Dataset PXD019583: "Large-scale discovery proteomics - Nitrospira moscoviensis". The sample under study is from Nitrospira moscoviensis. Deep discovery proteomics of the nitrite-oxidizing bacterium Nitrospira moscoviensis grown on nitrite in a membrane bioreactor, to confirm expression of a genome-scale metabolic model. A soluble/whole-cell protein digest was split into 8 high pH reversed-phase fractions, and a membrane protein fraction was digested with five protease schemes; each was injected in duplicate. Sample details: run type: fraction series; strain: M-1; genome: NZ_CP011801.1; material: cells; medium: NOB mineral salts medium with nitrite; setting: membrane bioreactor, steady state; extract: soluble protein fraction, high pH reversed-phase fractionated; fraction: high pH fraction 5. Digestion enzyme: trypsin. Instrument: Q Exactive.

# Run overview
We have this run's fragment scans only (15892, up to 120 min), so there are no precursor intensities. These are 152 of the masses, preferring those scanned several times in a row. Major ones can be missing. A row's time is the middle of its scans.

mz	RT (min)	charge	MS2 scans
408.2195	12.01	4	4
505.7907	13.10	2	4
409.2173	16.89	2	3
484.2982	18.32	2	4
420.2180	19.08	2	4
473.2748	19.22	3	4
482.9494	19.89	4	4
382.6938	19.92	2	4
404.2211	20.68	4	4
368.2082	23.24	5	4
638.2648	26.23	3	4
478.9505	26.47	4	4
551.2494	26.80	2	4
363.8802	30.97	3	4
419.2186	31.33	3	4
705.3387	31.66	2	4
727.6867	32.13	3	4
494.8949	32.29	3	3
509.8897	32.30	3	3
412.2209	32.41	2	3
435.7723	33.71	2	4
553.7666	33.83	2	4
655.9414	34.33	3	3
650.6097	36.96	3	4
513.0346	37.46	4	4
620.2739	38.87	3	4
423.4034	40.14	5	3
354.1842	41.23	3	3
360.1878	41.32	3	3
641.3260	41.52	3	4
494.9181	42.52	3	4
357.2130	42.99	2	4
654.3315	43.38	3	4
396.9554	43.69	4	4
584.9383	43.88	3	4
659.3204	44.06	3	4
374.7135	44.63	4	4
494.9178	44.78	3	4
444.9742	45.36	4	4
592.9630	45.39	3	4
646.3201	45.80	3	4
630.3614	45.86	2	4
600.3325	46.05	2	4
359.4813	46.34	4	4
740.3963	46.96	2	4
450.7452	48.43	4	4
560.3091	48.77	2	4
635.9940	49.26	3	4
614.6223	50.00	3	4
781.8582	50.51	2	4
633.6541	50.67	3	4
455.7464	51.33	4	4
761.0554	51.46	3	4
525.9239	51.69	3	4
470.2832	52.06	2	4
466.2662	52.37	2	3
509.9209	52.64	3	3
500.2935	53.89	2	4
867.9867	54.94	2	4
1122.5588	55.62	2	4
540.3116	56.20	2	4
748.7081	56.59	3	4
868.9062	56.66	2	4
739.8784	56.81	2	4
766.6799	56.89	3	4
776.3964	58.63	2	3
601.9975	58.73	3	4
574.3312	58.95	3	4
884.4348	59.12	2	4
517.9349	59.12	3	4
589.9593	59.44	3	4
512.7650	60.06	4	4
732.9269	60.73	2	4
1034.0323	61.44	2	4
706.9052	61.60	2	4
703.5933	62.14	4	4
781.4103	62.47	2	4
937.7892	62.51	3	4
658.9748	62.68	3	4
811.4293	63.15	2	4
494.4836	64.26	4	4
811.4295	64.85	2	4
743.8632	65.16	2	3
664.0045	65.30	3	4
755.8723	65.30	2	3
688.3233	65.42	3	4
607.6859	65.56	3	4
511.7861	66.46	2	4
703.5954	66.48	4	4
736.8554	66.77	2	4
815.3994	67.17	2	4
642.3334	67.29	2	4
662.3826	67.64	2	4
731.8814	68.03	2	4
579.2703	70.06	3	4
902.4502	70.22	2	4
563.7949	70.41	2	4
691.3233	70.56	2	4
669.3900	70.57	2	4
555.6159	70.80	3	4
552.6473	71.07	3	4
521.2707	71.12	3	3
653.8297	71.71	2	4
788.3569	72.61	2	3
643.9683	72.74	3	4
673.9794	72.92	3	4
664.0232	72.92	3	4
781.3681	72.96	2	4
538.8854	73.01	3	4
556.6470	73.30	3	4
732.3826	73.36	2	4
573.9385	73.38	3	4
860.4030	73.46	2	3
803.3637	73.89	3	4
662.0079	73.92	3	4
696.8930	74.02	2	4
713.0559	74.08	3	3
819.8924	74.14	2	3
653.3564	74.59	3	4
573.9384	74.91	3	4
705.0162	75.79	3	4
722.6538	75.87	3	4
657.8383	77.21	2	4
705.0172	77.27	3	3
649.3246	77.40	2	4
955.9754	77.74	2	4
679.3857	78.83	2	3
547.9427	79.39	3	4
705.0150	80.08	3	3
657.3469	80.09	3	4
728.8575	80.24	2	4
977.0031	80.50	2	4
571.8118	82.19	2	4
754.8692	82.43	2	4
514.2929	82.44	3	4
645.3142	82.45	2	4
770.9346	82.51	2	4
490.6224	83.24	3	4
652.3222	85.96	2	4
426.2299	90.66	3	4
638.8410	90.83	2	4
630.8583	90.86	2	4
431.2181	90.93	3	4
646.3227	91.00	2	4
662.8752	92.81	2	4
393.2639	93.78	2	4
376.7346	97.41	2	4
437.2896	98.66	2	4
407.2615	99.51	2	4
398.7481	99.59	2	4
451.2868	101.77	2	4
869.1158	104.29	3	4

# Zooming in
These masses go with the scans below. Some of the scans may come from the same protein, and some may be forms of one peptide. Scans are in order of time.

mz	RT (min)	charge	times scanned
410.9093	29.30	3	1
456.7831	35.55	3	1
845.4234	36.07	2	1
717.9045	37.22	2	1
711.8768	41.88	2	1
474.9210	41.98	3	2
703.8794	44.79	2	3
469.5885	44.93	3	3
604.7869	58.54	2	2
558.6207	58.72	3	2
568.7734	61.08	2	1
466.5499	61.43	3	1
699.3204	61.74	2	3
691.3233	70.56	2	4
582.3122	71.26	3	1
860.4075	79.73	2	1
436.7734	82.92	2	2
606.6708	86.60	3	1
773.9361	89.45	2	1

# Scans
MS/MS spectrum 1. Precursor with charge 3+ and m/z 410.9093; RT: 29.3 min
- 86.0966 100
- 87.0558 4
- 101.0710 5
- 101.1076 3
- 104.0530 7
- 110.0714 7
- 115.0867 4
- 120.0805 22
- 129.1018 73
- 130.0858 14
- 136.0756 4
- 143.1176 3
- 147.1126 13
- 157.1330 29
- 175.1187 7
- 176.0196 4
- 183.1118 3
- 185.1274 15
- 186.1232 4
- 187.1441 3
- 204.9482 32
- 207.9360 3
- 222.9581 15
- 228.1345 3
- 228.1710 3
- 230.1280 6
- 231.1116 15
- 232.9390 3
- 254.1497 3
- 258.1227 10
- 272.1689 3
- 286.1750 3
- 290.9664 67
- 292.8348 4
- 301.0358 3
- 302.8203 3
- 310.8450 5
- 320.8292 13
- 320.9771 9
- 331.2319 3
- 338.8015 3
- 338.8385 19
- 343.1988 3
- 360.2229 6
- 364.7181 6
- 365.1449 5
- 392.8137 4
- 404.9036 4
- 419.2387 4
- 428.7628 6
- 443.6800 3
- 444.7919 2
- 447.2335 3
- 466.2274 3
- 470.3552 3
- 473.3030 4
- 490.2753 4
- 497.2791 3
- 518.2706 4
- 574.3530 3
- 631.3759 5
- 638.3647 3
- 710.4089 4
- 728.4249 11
Candidates:
#1 QFVKPGTINVK (99%)
Source protein: Putative (Glutamate-ammonia-ligase) adenylyltransferase, subunit A (Modular protein) (NITMOv2_1289, A0A0K2GAU2)
Ions assigned: y1 = 147.1126 | y3 = 360.2229 | y4 = 473.3030 | y5 = 574.3530 | y6 = 631.3759 | y7 = 728.4249 | y7++ = 364.7181 | y8++ = 428.7628 | y1-H2O = 129.1018 | y1-NH3 = 130.0858 | y2-H2O = 228.1710 | y3-NH3 = 343.1988 | y7-H2O = 710.4089 | b2-H2O = 258.1227 | a1 = 101.0710 | parent-H2O+++ = 404.9036 | Imm-L/I = 86.0966 | Imm-N = 87.0558 | Imm-K = 101.1076 | Imm-F = 120.0805

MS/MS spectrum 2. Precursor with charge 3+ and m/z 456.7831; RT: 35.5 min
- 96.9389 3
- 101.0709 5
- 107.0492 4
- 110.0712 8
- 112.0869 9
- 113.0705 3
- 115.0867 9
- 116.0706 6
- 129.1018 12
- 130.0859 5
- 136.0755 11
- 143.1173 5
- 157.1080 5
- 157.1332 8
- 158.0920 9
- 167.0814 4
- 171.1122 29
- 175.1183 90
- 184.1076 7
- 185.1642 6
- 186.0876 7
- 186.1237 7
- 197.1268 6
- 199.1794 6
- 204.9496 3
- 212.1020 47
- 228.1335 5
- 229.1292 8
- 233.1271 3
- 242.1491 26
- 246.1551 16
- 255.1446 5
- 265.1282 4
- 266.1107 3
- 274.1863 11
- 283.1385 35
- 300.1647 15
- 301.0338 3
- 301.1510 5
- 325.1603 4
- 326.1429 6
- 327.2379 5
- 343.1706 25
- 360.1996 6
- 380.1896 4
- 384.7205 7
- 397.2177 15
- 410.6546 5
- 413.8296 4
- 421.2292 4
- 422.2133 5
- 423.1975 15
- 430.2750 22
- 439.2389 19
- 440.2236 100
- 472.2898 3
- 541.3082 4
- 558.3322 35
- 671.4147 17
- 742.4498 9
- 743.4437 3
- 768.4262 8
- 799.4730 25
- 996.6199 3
Candidates: not identified

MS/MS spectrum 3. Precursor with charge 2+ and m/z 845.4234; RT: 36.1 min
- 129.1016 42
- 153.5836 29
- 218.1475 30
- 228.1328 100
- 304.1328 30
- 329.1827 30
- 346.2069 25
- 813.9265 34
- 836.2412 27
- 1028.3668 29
Candidates:
#1 LNLEEM[+15.9949]KNNLEQAK (60%)
#2 none of these (40%)
Source protein: Lipoprotein (NITMOv2_3178, A0A0K2GG27), if the peptide is right
Ions assigned: y2 = 218.1475 | y3 = 346.2069 | b2 = 228.1328 | y1-H2O = 129.1016 | y3-NH3 = 329.1827

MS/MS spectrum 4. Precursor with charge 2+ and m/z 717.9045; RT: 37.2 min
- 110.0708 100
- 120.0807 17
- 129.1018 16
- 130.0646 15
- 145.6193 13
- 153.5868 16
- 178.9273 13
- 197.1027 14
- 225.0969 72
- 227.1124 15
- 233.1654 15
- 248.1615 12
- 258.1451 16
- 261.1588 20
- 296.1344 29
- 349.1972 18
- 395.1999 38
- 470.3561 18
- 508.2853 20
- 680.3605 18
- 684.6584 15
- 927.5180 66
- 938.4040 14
Candidates:
#1 HSAVLPIGGQNLTK (90%)
Source protein: Cell division protein FtsA (ftsA, A0A0K2G7Y0)
Ions assigned: y2 = 248.1615 | y9 = 927.5180 | b2 = 225.0969 | b3 = 296.1344 | b4 = 395.1999 | b5 = 508.2853 | y1-H2O = 129.1018 | a2 = 197.1027 | int(SAV) = 258.1451 | Imm-H = 110.0708

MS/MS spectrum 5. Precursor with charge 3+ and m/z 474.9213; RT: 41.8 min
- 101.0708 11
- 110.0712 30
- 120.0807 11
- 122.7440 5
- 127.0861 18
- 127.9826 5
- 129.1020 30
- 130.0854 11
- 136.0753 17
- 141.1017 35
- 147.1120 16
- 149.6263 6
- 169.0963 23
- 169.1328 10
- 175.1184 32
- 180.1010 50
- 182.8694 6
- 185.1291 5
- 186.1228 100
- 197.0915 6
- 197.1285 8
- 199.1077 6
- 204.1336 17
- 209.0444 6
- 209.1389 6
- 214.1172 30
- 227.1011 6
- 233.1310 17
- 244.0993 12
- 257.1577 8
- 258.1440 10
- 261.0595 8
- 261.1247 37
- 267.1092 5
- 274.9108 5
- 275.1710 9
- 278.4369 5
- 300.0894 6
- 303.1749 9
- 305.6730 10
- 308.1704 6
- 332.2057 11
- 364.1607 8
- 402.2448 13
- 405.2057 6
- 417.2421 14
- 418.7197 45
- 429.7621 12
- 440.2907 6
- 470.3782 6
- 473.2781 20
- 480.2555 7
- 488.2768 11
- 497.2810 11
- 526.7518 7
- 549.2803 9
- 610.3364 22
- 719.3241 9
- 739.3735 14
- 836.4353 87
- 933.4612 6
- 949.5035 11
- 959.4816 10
Candidates:
#1 NVLM[+15.9949]LPEHAVQR (99%)
Source protein: Putative Heavy metal efflux system, membrane fusion protein (NITMOv2_2615, A0A0K2GDK0)
Ions assigned: y1 = 175.1184 | y2 = 303.1749 | y3 = 402.2448 | y4 = 473.2781 | y5 = 610.3364 | y5++ = 305.6730 | y6 = 739.3735 | y7 = 836.4353 | y7++ = 418.7197 | y8 = 949.5035 | b2 = 214.1172 | b2-NH3 = 197.0915 | b8-NH3 = 933.4612 | a2 = 186.1228 | int(PE-CO) = 199.1077 | int(PE) = 227.1011 | int(LM[+15.9949]-CO) = 233.1310 | int(LM[+15.9949]) = 261.1247 | int(EH) = 267.1092 | int(HAV) = 308.1704 | int(PEH) = 364.1607 | Imm-Q = 101.0708 | Imm-H = 110.0712

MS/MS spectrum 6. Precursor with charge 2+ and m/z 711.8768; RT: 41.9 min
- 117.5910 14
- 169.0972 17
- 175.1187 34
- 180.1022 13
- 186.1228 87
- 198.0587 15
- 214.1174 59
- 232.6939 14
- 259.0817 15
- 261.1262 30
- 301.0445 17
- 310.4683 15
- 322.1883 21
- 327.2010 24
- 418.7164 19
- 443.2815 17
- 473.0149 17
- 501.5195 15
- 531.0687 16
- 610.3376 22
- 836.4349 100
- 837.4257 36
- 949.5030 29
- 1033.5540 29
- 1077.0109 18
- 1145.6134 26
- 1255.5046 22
Same neutral mass as scan 5, in a different charge state and at about the same time. Shared peaks include scan 5's b2, y1, y5, y7, y7++ and y8.
Candidates:
#1 NVLM[+15.9949]LPEHAVQR (99%)
Source protein: Putative Heavy metal efflux system, membrane fusion protein (NITMOv2_2615, A0A0K2GDK0)
Ions assigned: y1 = 175.1187 | y5 = 610.3376 | y7 = 836.4349 | y7++ = 418.7164 | y8 = 949.5030 | b2 = 214.1174 | b3 = 327.2010 | a2 = 186.1228 | int(LM[+15.9949]) = 261.1262

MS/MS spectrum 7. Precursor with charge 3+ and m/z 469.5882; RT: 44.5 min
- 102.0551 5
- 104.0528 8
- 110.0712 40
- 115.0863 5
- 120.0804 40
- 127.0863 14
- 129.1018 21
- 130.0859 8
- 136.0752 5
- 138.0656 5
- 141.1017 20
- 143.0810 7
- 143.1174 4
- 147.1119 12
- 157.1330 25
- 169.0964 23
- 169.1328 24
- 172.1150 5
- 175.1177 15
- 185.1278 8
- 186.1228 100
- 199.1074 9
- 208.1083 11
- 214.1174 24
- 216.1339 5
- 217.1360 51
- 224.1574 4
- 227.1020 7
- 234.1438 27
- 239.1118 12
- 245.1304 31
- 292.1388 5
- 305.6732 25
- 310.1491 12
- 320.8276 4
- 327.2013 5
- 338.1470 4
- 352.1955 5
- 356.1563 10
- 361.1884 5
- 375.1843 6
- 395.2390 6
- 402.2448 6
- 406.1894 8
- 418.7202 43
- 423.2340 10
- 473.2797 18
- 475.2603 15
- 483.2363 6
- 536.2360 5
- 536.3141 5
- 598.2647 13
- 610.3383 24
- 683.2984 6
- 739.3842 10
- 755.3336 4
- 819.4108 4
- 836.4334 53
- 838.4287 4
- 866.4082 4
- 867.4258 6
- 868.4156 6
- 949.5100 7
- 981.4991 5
Against scan 6, this peptide measures about 16.00 Da lighter. Recurring here: scan 6's b2, b3, y1, y5, y7, y7++ and y8.
Candidates:
#1 NVLMLPEHAVQR (99%)
Source protein: Putative Heavy metal efflux system, membrane fusion protein (NITMOv2_2615, A0A0K2GDK0)
Ions assigned: y1 = 175.1177 | y3 = 402.2448 | y4 = 473.2797 | y5 = 610.3383 | y5++ = 305.6732 | y6 = 739.3842 | y7 = 836.4334 | y7++ = 418.7202 | y8 = 949.5100 | y8++ = 475.2603 | b2 = 214.1174 | b3 = 327.2013 | y6-H2O++ = 361.1884 | y7-NH3 = 819.4108 | a2 = 186.1228 | int(PE-CO) = 199.1074 | int(LM-CO) = 217.1360 | int(PE) = 227.1020 | int(LM) = 245.1304 | int(EHA) = 338.1470 | Imm-E = 102.0551 | Imm-M = 104.0528 | Imm-H = 110.0712

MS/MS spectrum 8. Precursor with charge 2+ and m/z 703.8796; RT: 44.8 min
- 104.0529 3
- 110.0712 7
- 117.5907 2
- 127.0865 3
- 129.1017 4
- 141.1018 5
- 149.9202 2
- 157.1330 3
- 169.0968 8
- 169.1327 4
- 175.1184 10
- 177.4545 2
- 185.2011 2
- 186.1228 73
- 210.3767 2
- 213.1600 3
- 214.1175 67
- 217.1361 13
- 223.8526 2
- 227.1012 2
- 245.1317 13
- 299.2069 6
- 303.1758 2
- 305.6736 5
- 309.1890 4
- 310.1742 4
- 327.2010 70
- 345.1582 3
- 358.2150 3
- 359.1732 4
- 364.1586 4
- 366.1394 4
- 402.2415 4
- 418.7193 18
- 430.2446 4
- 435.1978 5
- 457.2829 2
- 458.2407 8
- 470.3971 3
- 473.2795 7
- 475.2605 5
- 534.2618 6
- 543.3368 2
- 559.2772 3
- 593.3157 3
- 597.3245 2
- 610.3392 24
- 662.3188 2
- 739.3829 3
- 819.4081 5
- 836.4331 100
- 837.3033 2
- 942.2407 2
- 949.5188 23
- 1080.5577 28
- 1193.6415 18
Same neutral mass as scan 7, at another charge and at about the same time. Recurring here: that scan's y3, y4, y5, y6, y7, y7++, y8 and y8++.
Candidates:
#1 NVLMLPEHAVQR (99%)
Source protein: Putative Heavy metal efflux system, membrane fusion protein (NITMOv2_2615, A0A0K2GDK0)
Ions assigned: y1 = 175.1184 | y2 = 303.1758 | y3 = 402.2415 | y4 = 473.2795 | y5 = 610.3392 | y6 = 739.3829 | y7 = 836.4331 | y7++ = 418.7193 | y8 = 949.5188 | y8++ = 475.2605 | y9 = 1080.5577 | y10 = 1193.6415 | y10++ = 597.3245 | b2 = 214.1175 | b3 = 327.2010 | b4 = 458.2407 | y5-NH3 = 593.3157 | y7-NH3 = 819.4081 | b3-H2O = 309.1890 | b3-NH3 = 310.1742 | a2 = 186.1228 | a3 = 299.2069 | a4 = 430.2446 | int(VL) = 213.1600 | int(LM-CO) = 217.1361 | int(PE) = 227.1012 | int(LM) = 245.1317 | int(LML) = 358.2150 | int(PEH) = 364.1586 | int(PEHA) = 435.1978 | int(VLML) = 457.2829 | int(PEHAV) = 534.2618 | int(PEHAVQ) = 662.3188 | Imm-M = 104.0529 | Imm-H = 110.0712

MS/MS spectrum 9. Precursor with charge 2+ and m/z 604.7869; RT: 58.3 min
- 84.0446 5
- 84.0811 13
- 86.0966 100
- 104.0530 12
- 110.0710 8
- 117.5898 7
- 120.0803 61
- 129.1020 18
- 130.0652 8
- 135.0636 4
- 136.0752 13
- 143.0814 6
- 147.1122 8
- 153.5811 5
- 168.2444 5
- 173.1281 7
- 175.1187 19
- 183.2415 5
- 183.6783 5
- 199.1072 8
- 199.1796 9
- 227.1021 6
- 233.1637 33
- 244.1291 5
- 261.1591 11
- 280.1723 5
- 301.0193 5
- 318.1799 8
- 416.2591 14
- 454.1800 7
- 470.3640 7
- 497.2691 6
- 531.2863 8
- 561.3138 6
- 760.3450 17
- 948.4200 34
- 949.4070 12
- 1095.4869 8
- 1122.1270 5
Candidates:
#1 LFGMNDDQIR (99%)
Source protein: Putative Heavy metal efflux system, membrane fusion protein (NITMOv2_2615, A0A0K2GDK0)
Ions assigned: y1 = 175.1187 | y3 = 416.2591 | y4 = 531.2863 | y8 = 948.4200 | y9 = 1095.4869 | b2 = 261.1591 | b3 = 318.1799 | a2 = 233.1637 | Imm-Q-NH3 = 84.0446 | Imm-L/I = 86.0966 | Imm-M = 104.0530 | Imm-F = 120.0803

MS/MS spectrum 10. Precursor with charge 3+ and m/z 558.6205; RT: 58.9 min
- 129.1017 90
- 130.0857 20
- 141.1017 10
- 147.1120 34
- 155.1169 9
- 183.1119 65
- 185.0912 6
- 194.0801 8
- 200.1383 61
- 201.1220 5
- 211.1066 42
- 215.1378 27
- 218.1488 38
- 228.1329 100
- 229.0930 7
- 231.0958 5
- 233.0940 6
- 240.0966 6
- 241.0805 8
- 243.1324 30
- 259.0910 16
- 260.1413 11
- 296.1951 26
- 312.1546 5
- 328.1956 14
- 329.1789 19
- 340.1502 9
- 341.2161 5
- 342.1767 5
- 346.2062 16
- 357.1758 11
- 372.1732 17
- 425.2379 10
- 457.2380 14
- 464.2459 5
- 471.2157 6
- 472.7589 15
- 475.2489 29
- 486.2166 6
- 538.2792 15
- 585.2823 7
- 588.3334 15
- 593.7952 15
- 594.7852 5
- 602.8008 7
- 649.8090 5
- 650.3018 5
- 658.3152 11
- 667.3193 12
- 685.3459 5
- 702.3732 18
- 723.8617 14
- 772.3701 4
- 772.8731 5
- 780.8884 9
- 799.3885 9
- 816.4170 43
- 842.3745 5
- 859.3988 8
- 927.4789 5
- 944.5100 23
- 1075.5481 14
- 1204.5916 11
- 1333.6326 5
Candidates:
#1 LNLEEMKNNLEQAK (99%)
Source protein: Lipoprotein (NITMOv2_3178, A0A0K2GG27)
Ions assigned: y1 = 147.1120 | y2 = 218.1488 | y3 = 346.2062 | y4 = 475.2489 | y5 = 588.3334 | y6 = 702.3732 | y7 = 816.4170 | y8 = 944.5100 | y8++ = 472.7589 | y9 = 1075.5481 | y9++ = 538.2792 | y10 = 1204.5916 | y10++ = 602.8008 | y11 = 1333.6326 | y11++ = 667.3193 | y12++ = 723.8617 | y13++ = 780.8884 | b2 = 228.1329 | b3 = 341.2161 | y1-H2O = 129.1017 | y1-NH3 = 130.0857 | y2-NH3 = 201.1220 | y3-H2O = 328.1956 | y3-NH3 = 329.1789 | y4-H2O = 457.2380 | y6-NH3 = 685.3459 | y7-NH3 = 799.3885 | y8-NH3 = 927.4789 | y8-NH3++ = 464.2459 | y10-H2O++ = 593.7952 | y11-H2O++ = 658.3152 | y13-NH3++ = 772.3701 | b2-NH3 = 211.1066 | a2 = 200.1383 | int(LE-CO) = 215.1378 | int(NN) = 229.0930 | int(EE-CO) = 231.0958 | int(EE-H2O) = 241.0805 | int(LE) = 243.1324 | int(EE) = 259.0910 | int(MK) = 260.1413 | int(NNL) = 342.1767 | int(NLE) = 357.1758 | int(LEE) = 372.1732 | int(NNLE) = 471.2157 | int(NLEE) = 486.2166 | y13-NH3++ isotope = 772.8731

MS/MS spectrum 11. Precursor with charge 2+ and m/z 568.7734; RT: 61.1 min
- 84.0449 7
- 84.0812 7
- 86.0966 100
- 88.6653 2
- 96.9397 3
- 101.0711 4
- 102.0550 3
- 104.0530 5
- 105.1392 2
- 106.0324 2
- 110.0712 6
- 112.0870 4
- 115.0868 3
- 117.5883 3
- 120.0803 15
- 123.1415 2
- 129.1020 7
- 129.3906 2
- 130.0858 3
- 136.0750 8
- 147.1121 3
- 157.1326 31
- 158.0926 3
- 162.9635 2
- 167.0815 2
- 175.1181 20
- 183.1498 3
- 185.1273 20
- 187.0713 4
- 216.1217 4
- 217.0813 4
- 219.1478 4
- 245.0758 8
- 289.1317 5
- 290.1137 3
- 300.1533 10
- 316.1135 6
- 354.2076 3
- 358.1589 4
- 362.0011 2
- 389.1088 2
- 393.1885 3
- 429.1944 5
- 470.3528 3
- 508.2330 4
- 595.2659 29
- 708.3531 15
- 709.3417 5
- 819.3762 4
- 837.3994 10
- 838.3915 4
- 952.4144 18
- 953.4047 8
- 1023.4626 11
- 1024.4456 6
Candidates:
#1 LADELSAMMR (99%)
Source protein: Putative (Glutamate-ammonia-ligase) adenylyltransferase, subunit A (Modular protein) (NITMOv2_1289, A0A0K2GAU2)
Ions assigned: y1 = 175.1181 | y4 = 508.2330 | y5 = 595.2659 | y6 = 708.3531 | y7 = 837.3994 | y8 = 952.4144 | y9 = 1023.4626 | b2 = 185.1273 | b3 = 300.1533 | b4 = 429.1944 | y1-NH3 = 158.0926 | y2-NH3 = 289.1317 | y7-H2O = 819.3762 | a2 = 157.1326 | int(AD) = 187.0713 | int(DE-CO) = 217.0813 | int(DE) = 245.0758 | int(SAM) = 290.1137 | int(ADE) = 316.1135 | int(DEL) = 358.1589 | Imm-E-H2O = 84.0449 | Imm-L/I = 86.0966 | Imm-E = 102.0550 | Imm-M = 104.0530 | Imm-R-NH3 = 112.0870

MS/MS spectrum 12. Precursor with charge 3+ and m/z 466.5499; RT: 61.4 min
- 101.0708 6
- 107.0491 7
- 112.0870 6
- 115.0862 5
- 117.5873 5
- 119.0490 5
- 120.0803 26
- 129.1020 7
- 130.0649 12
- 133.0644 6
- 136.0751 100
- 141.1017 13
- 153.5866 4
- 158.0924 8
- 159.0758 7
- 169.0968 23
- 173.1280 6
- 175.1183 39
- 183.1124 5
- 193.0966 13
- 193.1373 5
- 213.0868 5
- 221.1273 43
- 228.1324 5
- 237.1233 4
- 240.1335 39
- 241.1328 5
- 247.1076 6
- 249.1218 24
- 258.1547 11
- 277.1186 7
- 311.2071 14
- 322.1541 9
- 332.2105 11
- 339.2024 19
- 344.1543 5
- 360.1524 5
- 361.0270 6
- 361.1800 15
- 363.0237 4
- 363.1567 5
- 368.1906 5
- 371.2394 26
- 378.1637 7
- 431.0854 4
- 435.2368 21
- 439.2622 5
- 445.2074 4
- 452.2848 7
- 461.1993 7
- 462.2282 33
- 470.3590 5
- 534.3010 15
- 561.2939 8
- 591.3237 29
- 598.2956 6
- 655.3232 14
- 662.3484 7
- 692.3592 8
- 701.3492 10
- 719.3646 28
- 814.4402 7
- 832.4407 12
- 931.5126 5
Candidates:
#1 TFETYTGYLM[+15.9949]R (99%)
Source protein: Lipoprotein (NITMOv2_3178, A0A0K2GG27)
Ions assigned: y1 = 175.1183 | y2 = 322.1541 | y3 = 435.2368 | y4 = 598.2956 | y5 = 655.3232 | b2 = 249.1218 | b3 = 378.1637 | y1-NH3 = 158.0924 | y2-CH4SO = 258.1547 | y3-CH4SO = 371.2394 | y4-CH4SO = 534.3010 | y5-CH4SO = 591.3237 | b3-H2O = 360.1524 | b4-H2O = 461.1993 | a2 = 221.1273 | Imm-R-NH3 = 112.0870 | Imm-F = 120.0803 | Imm-Y = 136.0751
Probably mixed in: AGVPAAVIGTVTGER (3+), giving b3 = 228.1324 | y3 = 361.1800 | y4 = 462.2282 | y5 = 561.2939 | y6 = 662.3484 | y7 = 719.3646 | y9 = 931.5126

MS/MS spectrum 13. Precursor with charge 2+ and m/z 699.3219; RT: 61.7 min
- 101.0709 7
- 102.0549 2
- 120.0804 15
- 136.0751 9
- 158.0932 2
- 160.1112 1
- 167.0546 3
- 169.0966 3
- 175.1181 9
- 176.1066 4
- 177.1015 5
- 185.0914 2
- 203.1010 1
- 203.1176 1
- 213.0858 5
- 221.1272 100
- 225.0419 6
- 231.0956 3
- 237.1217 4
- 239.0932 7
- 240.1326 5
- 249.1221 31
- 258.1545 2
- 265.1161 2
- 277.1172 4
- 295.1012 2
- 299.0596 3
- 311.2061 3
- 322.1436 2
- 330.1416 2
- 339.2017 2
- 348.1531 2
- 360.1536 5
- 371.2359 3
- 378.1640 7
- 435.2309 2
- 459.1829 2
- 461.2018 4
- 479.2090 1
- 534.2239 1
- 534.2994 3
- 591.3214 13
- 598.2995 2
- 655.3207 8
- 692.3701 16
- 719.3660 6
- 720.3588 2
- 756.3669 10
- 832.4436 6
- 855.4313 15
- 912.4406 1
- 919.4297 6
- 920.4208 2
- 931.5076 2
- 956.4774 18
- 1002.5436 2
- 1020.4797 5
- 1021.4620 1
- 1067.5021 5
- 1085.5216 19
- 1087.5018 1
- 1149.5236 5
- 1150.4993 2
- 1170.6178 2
The same neutral mass as scan 12, at another charge and at about the same time. Shared peaks include scan 12's b2, b3, y1, y4 and y5.
Candidates:
#1 TFETYTGYLM[+15.9949]R (99%)
Source protein: Lipoprotein (NITMOv2_3178, A0A0K2GG27)
Ions assigned: y1 = 175.1181 | y4 = 598.2995 | y5 = 655.3207 | y6 = 756.3669 | y7 = 919.4297 | y8 = 1020.4797 | y9 = 1149.5236 | b2 = 249.1221 | b3 = 378.1640 | b4 = 479.2090 | y1-NH3 = 158.0932 | y2-CH4SO = 258.1545 | y3-CH4SO = 371.2359 | y4-CH4SO = 534.2994 | y5-CH4SO = 591.3214 | y6-CH4SO = 692.3701 | y7-CH4SO = 855.4313 | y8-CH4SO = 956.4774 | y9-CH4SO = 1085.5216 | b3-H2O = 360.1536 | b4-H2O = 461.2018 | a2 = 221.1272 | int(ET-CO) = 203.1010 | int(ET-H2O) = 213.0858 | int(ET) = 231.0956 | int(TY-CO) = 237.1217 | int(TY) = 265.1161 | int(FE) = 277.1172 | Imm-E = 102.0549 | Imm-F = 120.0804 | Imm-Y = 136.0751

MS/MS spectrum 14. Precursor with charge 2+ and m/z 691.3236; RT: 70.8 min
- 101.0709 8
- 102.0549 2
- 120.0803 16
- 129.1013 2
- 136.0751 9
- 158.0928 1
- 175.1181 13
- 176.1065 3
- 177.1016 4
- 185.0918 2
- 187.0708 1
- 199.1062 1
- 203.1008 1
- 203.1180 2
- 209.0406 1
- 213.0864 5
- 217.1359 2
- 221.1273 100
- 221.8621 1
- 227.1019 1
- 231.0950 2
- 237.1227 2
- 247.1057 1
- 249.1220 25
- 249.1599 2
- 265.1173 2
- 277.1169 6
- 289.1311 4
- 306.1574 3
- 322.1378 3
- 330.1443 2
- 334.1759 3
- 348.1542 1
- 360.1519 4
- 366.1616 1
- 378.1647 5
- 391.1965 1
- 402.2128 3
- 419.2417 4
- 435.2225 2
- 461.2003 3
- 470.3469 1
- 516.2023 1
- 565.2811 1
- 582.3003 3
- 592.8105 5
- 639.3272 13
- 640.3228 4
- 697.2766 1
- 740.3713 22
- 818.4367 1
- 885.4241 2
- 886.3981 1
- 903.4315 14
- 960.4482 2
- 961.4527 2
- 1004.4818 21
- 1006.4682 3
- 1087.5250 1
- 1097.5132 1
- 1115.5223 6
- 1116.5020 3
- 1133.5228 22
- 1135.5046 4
Against scan 12, this peptide measures about 16.00 Da lighter. Shared peaks include scan 12's b2, b3 and y1. Shifted by that mass: that scan's y2 to 306.1574, y3 to 419.2417, y4 to 582.3003, y5 to 639.3272.
Candidates:
#1 TFETYTGYLMR (99%)
Source protein: Lipoprotein (NITMOv2_3178, A0A0K2GG27)
Ions assigned: y1 = 175.1181 | y2 = 306.1574 | y3 = 419.2417 | y4 = 582.3003 | y5 = 639.3272 | y6 = 740.3713 | y7 = 903.4315 | y8 = 1004.4818 | y9 = 1133.5228 | b2 = 249.1220 | b3 = 378.1647 | y1-NH3 = 158.0928 | y2-NH3 = 289.1311 | y3-NH3 = 402.2128 | y4-NH3 = 565.2811 | y7-H2O = 885.4241 | y9-H2O = 1115.5223 | y9-NH3 = 1116.5020 | b3-H2O = 360.1519 | b4-H2O = 461.2003 | a2 = 221.1273 | int(ET-CO) = 203.1008 | int(ET-H2O) = 213.0864 | int(ET) = 231.0950 | int(TY-CO) = 237.1227 | int(TY-H2O) = 247.1057 | int(TY) = 265.1173 | int(FE) = 277.1169 | int(YTG) = 322.1378 | int(GYL) = 334.1759 | int(TYT-H2O) = 348.1542 | int(TYT) = 366.1616 | int(TGYL) = 435.2225 | Imm-E = 102.0549 | Imm-F = 120.0803 | Imm-Y = 136.0751

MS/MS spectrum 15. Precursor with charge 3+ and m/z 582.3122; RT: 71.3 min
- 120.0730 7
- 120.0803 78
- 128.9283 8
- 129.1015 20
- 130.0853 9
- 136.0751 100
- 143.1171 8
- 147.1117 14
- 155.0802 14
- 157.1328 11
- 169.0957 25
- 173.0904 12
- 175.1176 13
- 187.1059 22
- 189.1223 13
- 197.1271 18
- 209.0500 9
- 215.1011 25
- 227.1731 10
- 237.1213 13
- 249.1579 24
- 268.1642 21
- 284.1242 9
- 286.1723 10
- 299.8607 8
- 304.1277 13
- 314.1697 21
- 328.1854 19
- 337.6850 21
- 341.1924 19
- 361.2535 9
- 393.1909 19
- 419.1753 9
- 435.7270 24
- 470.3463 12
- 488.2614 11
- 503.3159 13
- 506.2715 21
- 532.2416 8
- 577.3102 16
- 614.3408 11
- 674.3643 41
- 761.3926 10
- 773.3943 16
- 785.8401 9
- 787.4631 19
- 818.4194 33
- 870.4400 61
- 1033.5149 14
Candidates:
#1 VDVLLTAYPGEVFHGK (99%)
Source protein: Putative Heavy metal efflux system, membrane fusion protein (NITMOv2_2615, A0A0K2GDK0)
Ions assigned: y1 = 147.1117 | y3 = 341.1924 | y4 = 488.2614 | y7 = 773.3943 | y8 = 870.4400 | y8++ = 435.7270 | y9 = 1033.5149 | b2 = 215.1011 | b3 = 314.1697 | y1-H2O = 129.1015 | y1-NH3 = 130.0853 | a2 = 187.1059 | a3 = 286.1723 | int(PG) = 155.0802 | int(TA) = 173.0904 | int(LL) = 227.1731 | int(PGE) = 284.1242 | int(DVL) = 328.1854 | Imm-F = 120.0803 | Imm-Y = 136.0751

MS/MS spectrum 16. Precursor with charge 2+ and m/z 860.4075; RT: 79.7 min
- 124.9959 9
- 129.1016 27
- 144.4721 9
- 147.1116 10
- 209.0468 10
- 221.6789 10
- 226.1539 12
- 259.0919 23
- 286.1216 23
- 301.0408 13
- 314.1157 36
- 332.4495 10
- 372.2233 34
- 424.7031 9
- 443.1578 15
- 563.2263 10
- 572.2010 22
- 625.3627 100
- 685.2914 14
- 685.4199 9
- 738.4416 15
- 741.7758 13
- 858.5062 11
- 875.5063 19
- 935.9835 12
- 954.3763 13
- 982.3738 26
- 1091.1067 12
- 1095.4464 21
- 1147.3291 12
Candidates:
#1 C[+39.9949]GIEELC[+57.0215]HIPGVGPAK (70%)
#2 none of these (30%)
Source protein: MPN domain-containing protein (NITMOv2_2056, A0A0K2GC03), if the peptide is right
Ions assigned: y1 = 147.1116 | y4 = 372.2233 | y7 = 625.3627 | y8 = 738.4416 | y9 = 875.5063 | b3 = 314.1157 | b4 = 443.1578 | b5 = 572.2010 | b6 = 685.2914 | b8 = 982.3738 | b9 = 1095.4464 | y1-H2O = 129.1016 | a3 = 286.1216 | a8 = 954.3763 | int(EE) = 259.0919

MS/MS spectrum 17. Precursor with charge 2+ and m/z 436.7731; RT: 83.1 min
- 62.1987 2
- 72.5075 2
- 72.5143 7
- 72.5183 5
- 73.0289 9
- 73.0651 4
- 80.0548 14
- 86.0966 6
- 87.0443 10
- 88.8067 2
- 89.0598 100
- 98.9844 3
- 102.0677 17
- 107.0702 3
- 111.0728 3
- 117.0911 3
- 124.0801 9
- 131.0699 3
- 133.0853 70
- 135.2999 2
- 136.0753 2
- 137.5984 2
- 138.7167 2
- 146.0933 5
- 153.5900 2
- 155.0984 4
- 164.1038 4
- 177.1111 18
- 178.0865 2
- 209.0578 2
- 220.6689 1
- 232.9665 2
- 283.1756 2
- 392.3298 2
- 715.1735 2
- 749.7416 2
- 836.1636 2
Candidates: no peptide assigned

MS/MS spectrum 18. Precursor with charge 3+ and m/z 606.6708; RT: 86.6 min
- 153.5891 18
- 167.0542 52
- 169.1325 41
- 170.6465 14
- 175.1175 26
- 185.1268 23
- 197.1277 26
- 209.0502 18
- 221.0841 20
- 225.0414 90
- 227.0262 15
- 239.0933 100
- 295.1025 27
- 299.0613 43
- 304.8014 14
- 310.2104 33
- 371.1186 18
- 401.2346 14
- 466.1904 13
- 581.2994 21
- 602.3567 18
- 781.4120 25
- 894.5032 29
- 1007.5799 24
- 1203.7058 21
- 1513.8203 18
Candidates:
#1 EGDSIIPVIITVYKDR (90%)
Source protein: Large ribosomal subunit protein uL11 (rplK, A0A0K2G9T3)
Ions assigned: y1 = 175.1175 | y4 = 581.2994 | y6 = 781.4120 | y7 = 894.5032 | y8 = 1007.5799 | y10 = 1203.7058 | y10++ = 602.3567 | b4-H2O = 371.1186 | int(IPV) = 310.2104

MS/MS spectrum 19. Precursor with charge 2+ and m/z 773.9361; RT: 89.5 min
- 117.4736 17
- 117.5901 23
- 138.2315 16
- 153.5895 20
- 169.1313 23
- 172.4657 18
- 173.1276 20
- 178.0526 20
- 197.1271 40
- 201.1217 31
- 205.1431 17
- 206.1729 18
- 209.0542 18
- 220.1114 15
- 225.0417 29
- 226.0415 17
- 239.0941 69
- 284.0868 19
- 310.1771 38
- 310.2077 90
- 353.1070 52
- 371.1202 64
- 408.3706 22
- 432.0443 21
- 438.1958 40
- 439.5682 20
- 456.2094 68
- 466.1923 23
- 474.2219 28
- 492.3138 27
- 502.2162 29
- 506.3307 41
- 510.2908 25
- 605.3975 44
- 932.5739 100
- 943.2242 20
Candidates:
#1 EGDSIIPVIITVYK (90%)
Source protein: Large ribosomal subunit protein uL11 (rplK, A0A0K2G9T3)
Ions assigned: y2 = 310.1771 | y4 = 510.2908 | y8 = 932.5739 | b5 = 502.2162 | b3-H2O = 284.0868 | b4-H2O = 371.1202 | a5 = 474.2219

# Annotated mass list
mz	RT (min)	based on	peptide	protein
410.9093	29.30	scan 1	QFVKPGTINVK	Putative (Glutamate-ammonia-ligase) adenylyltransferase, subunit A (Modular protein) (A0A0K2GAU2)
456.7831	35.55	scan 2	not assigned	-
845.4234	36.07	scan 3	LNLEEM[+15.9949]KNNLEQAK (uncertain)	Lipoprotein (A0A0K2GG27), if the peptide is right
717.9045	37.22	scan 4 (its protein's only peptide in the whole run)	HSAVLPIGGQNLTK	ftsA (rests on one peptide)
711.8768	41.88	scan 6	NVLM[+15.9949]LPEHAVQR	Putative Heavy metal efflux system, membrane fusion protein (A0A0K2GDK0)
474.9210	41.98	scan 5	NVLM[+15.9949]LPEHAVQR	Putative Heavy metal efflux system, membrane fusion protein (A0A0K2GDK0)
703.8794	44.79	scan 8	NVLMLPEHAVQR	Putative Heavy metal efflux system, membrane fusion protein (A0A0K2GDK0)
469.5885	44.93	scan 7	NVLMLPEHAVQR	Putative Heavy metal efflux system, membrane fusion protein (A0A0K2GDK0)
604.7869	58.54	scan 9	LFGMNDDQIR	Putative Heavy metal efflux system, membrane fusion protein (A0A0K2GDK0)
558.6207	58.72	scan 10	LNLEEMKNNLEQAK	Lipoprotein (A0A0K2GG27)
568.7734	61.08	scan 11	LADELSAMMR	Putative (Glutamate-ammonia-ligase) adenylyltransferase, subunit A (Modular protein) (A0A0K2GAU2)
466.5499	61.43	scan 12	TFETYTGYLM[+15.9949]R	Lipoprotein (A0A0K2GG27)
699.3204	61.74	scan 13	TFETYTGYLM[+15.9949]R	Lipoprotein (A0A0K2GG27)
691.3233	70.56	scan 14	TFETYTGYLMR	Lipoprotein (A0A0K2GG27)
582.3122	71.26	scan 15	VDVLLTAYPGEVFHGK	Putative Heavy metal efflux system, membrane fusion protein (A0A0K2GDK0)
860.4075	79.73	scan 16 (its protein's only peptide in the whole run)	C[+39.9949]GIEELC[+57.0215]HIPGVGPAK (uncertain)	MPN domain-containing protein (A0A0K2GC03), if the peptide is right (rests on one peptide)
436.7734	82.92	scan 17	not assigned	-
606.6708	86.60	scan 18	EGDSIIPVIITVYKDR	rplK
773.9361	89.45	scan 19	EGDSIIPVIITVYK	rplK

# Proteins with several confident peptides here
- Scans 1 and 11: 2 peptides of Putative (Glutamate-ammonia-ligase) adenylyltransferase, subunit A (Modular protein) (NITMOv2_1289, A0A0K2GAU2). These scans cover residues 157-166 and 611-621 of its 751 residues.
- Scans 5, 6, 7, 8, 9 and 15: 3 peptides of Putative Heavy metal efflux system, membrane fusion protein (NITMOv2_2615, A0A0K2GDK0). These scans cover residues 224-233, 311-326 and 371-382 of its 442 residues.
- Scans 10, 12, 13 and 14: 2 peptides of Lipoprotein (NITMOv2_3178, A0A0K2GG27). These scans cover residues 79-89 and 144-157 of its 188 residues. Scan 3 may belong here too.
- Scans 18 and 19: 2 peptides of Large ribosomal subunit protein uL11 (rplK, A0A0K2G9T3). These scans cover residues 49-64 of its 141 residues.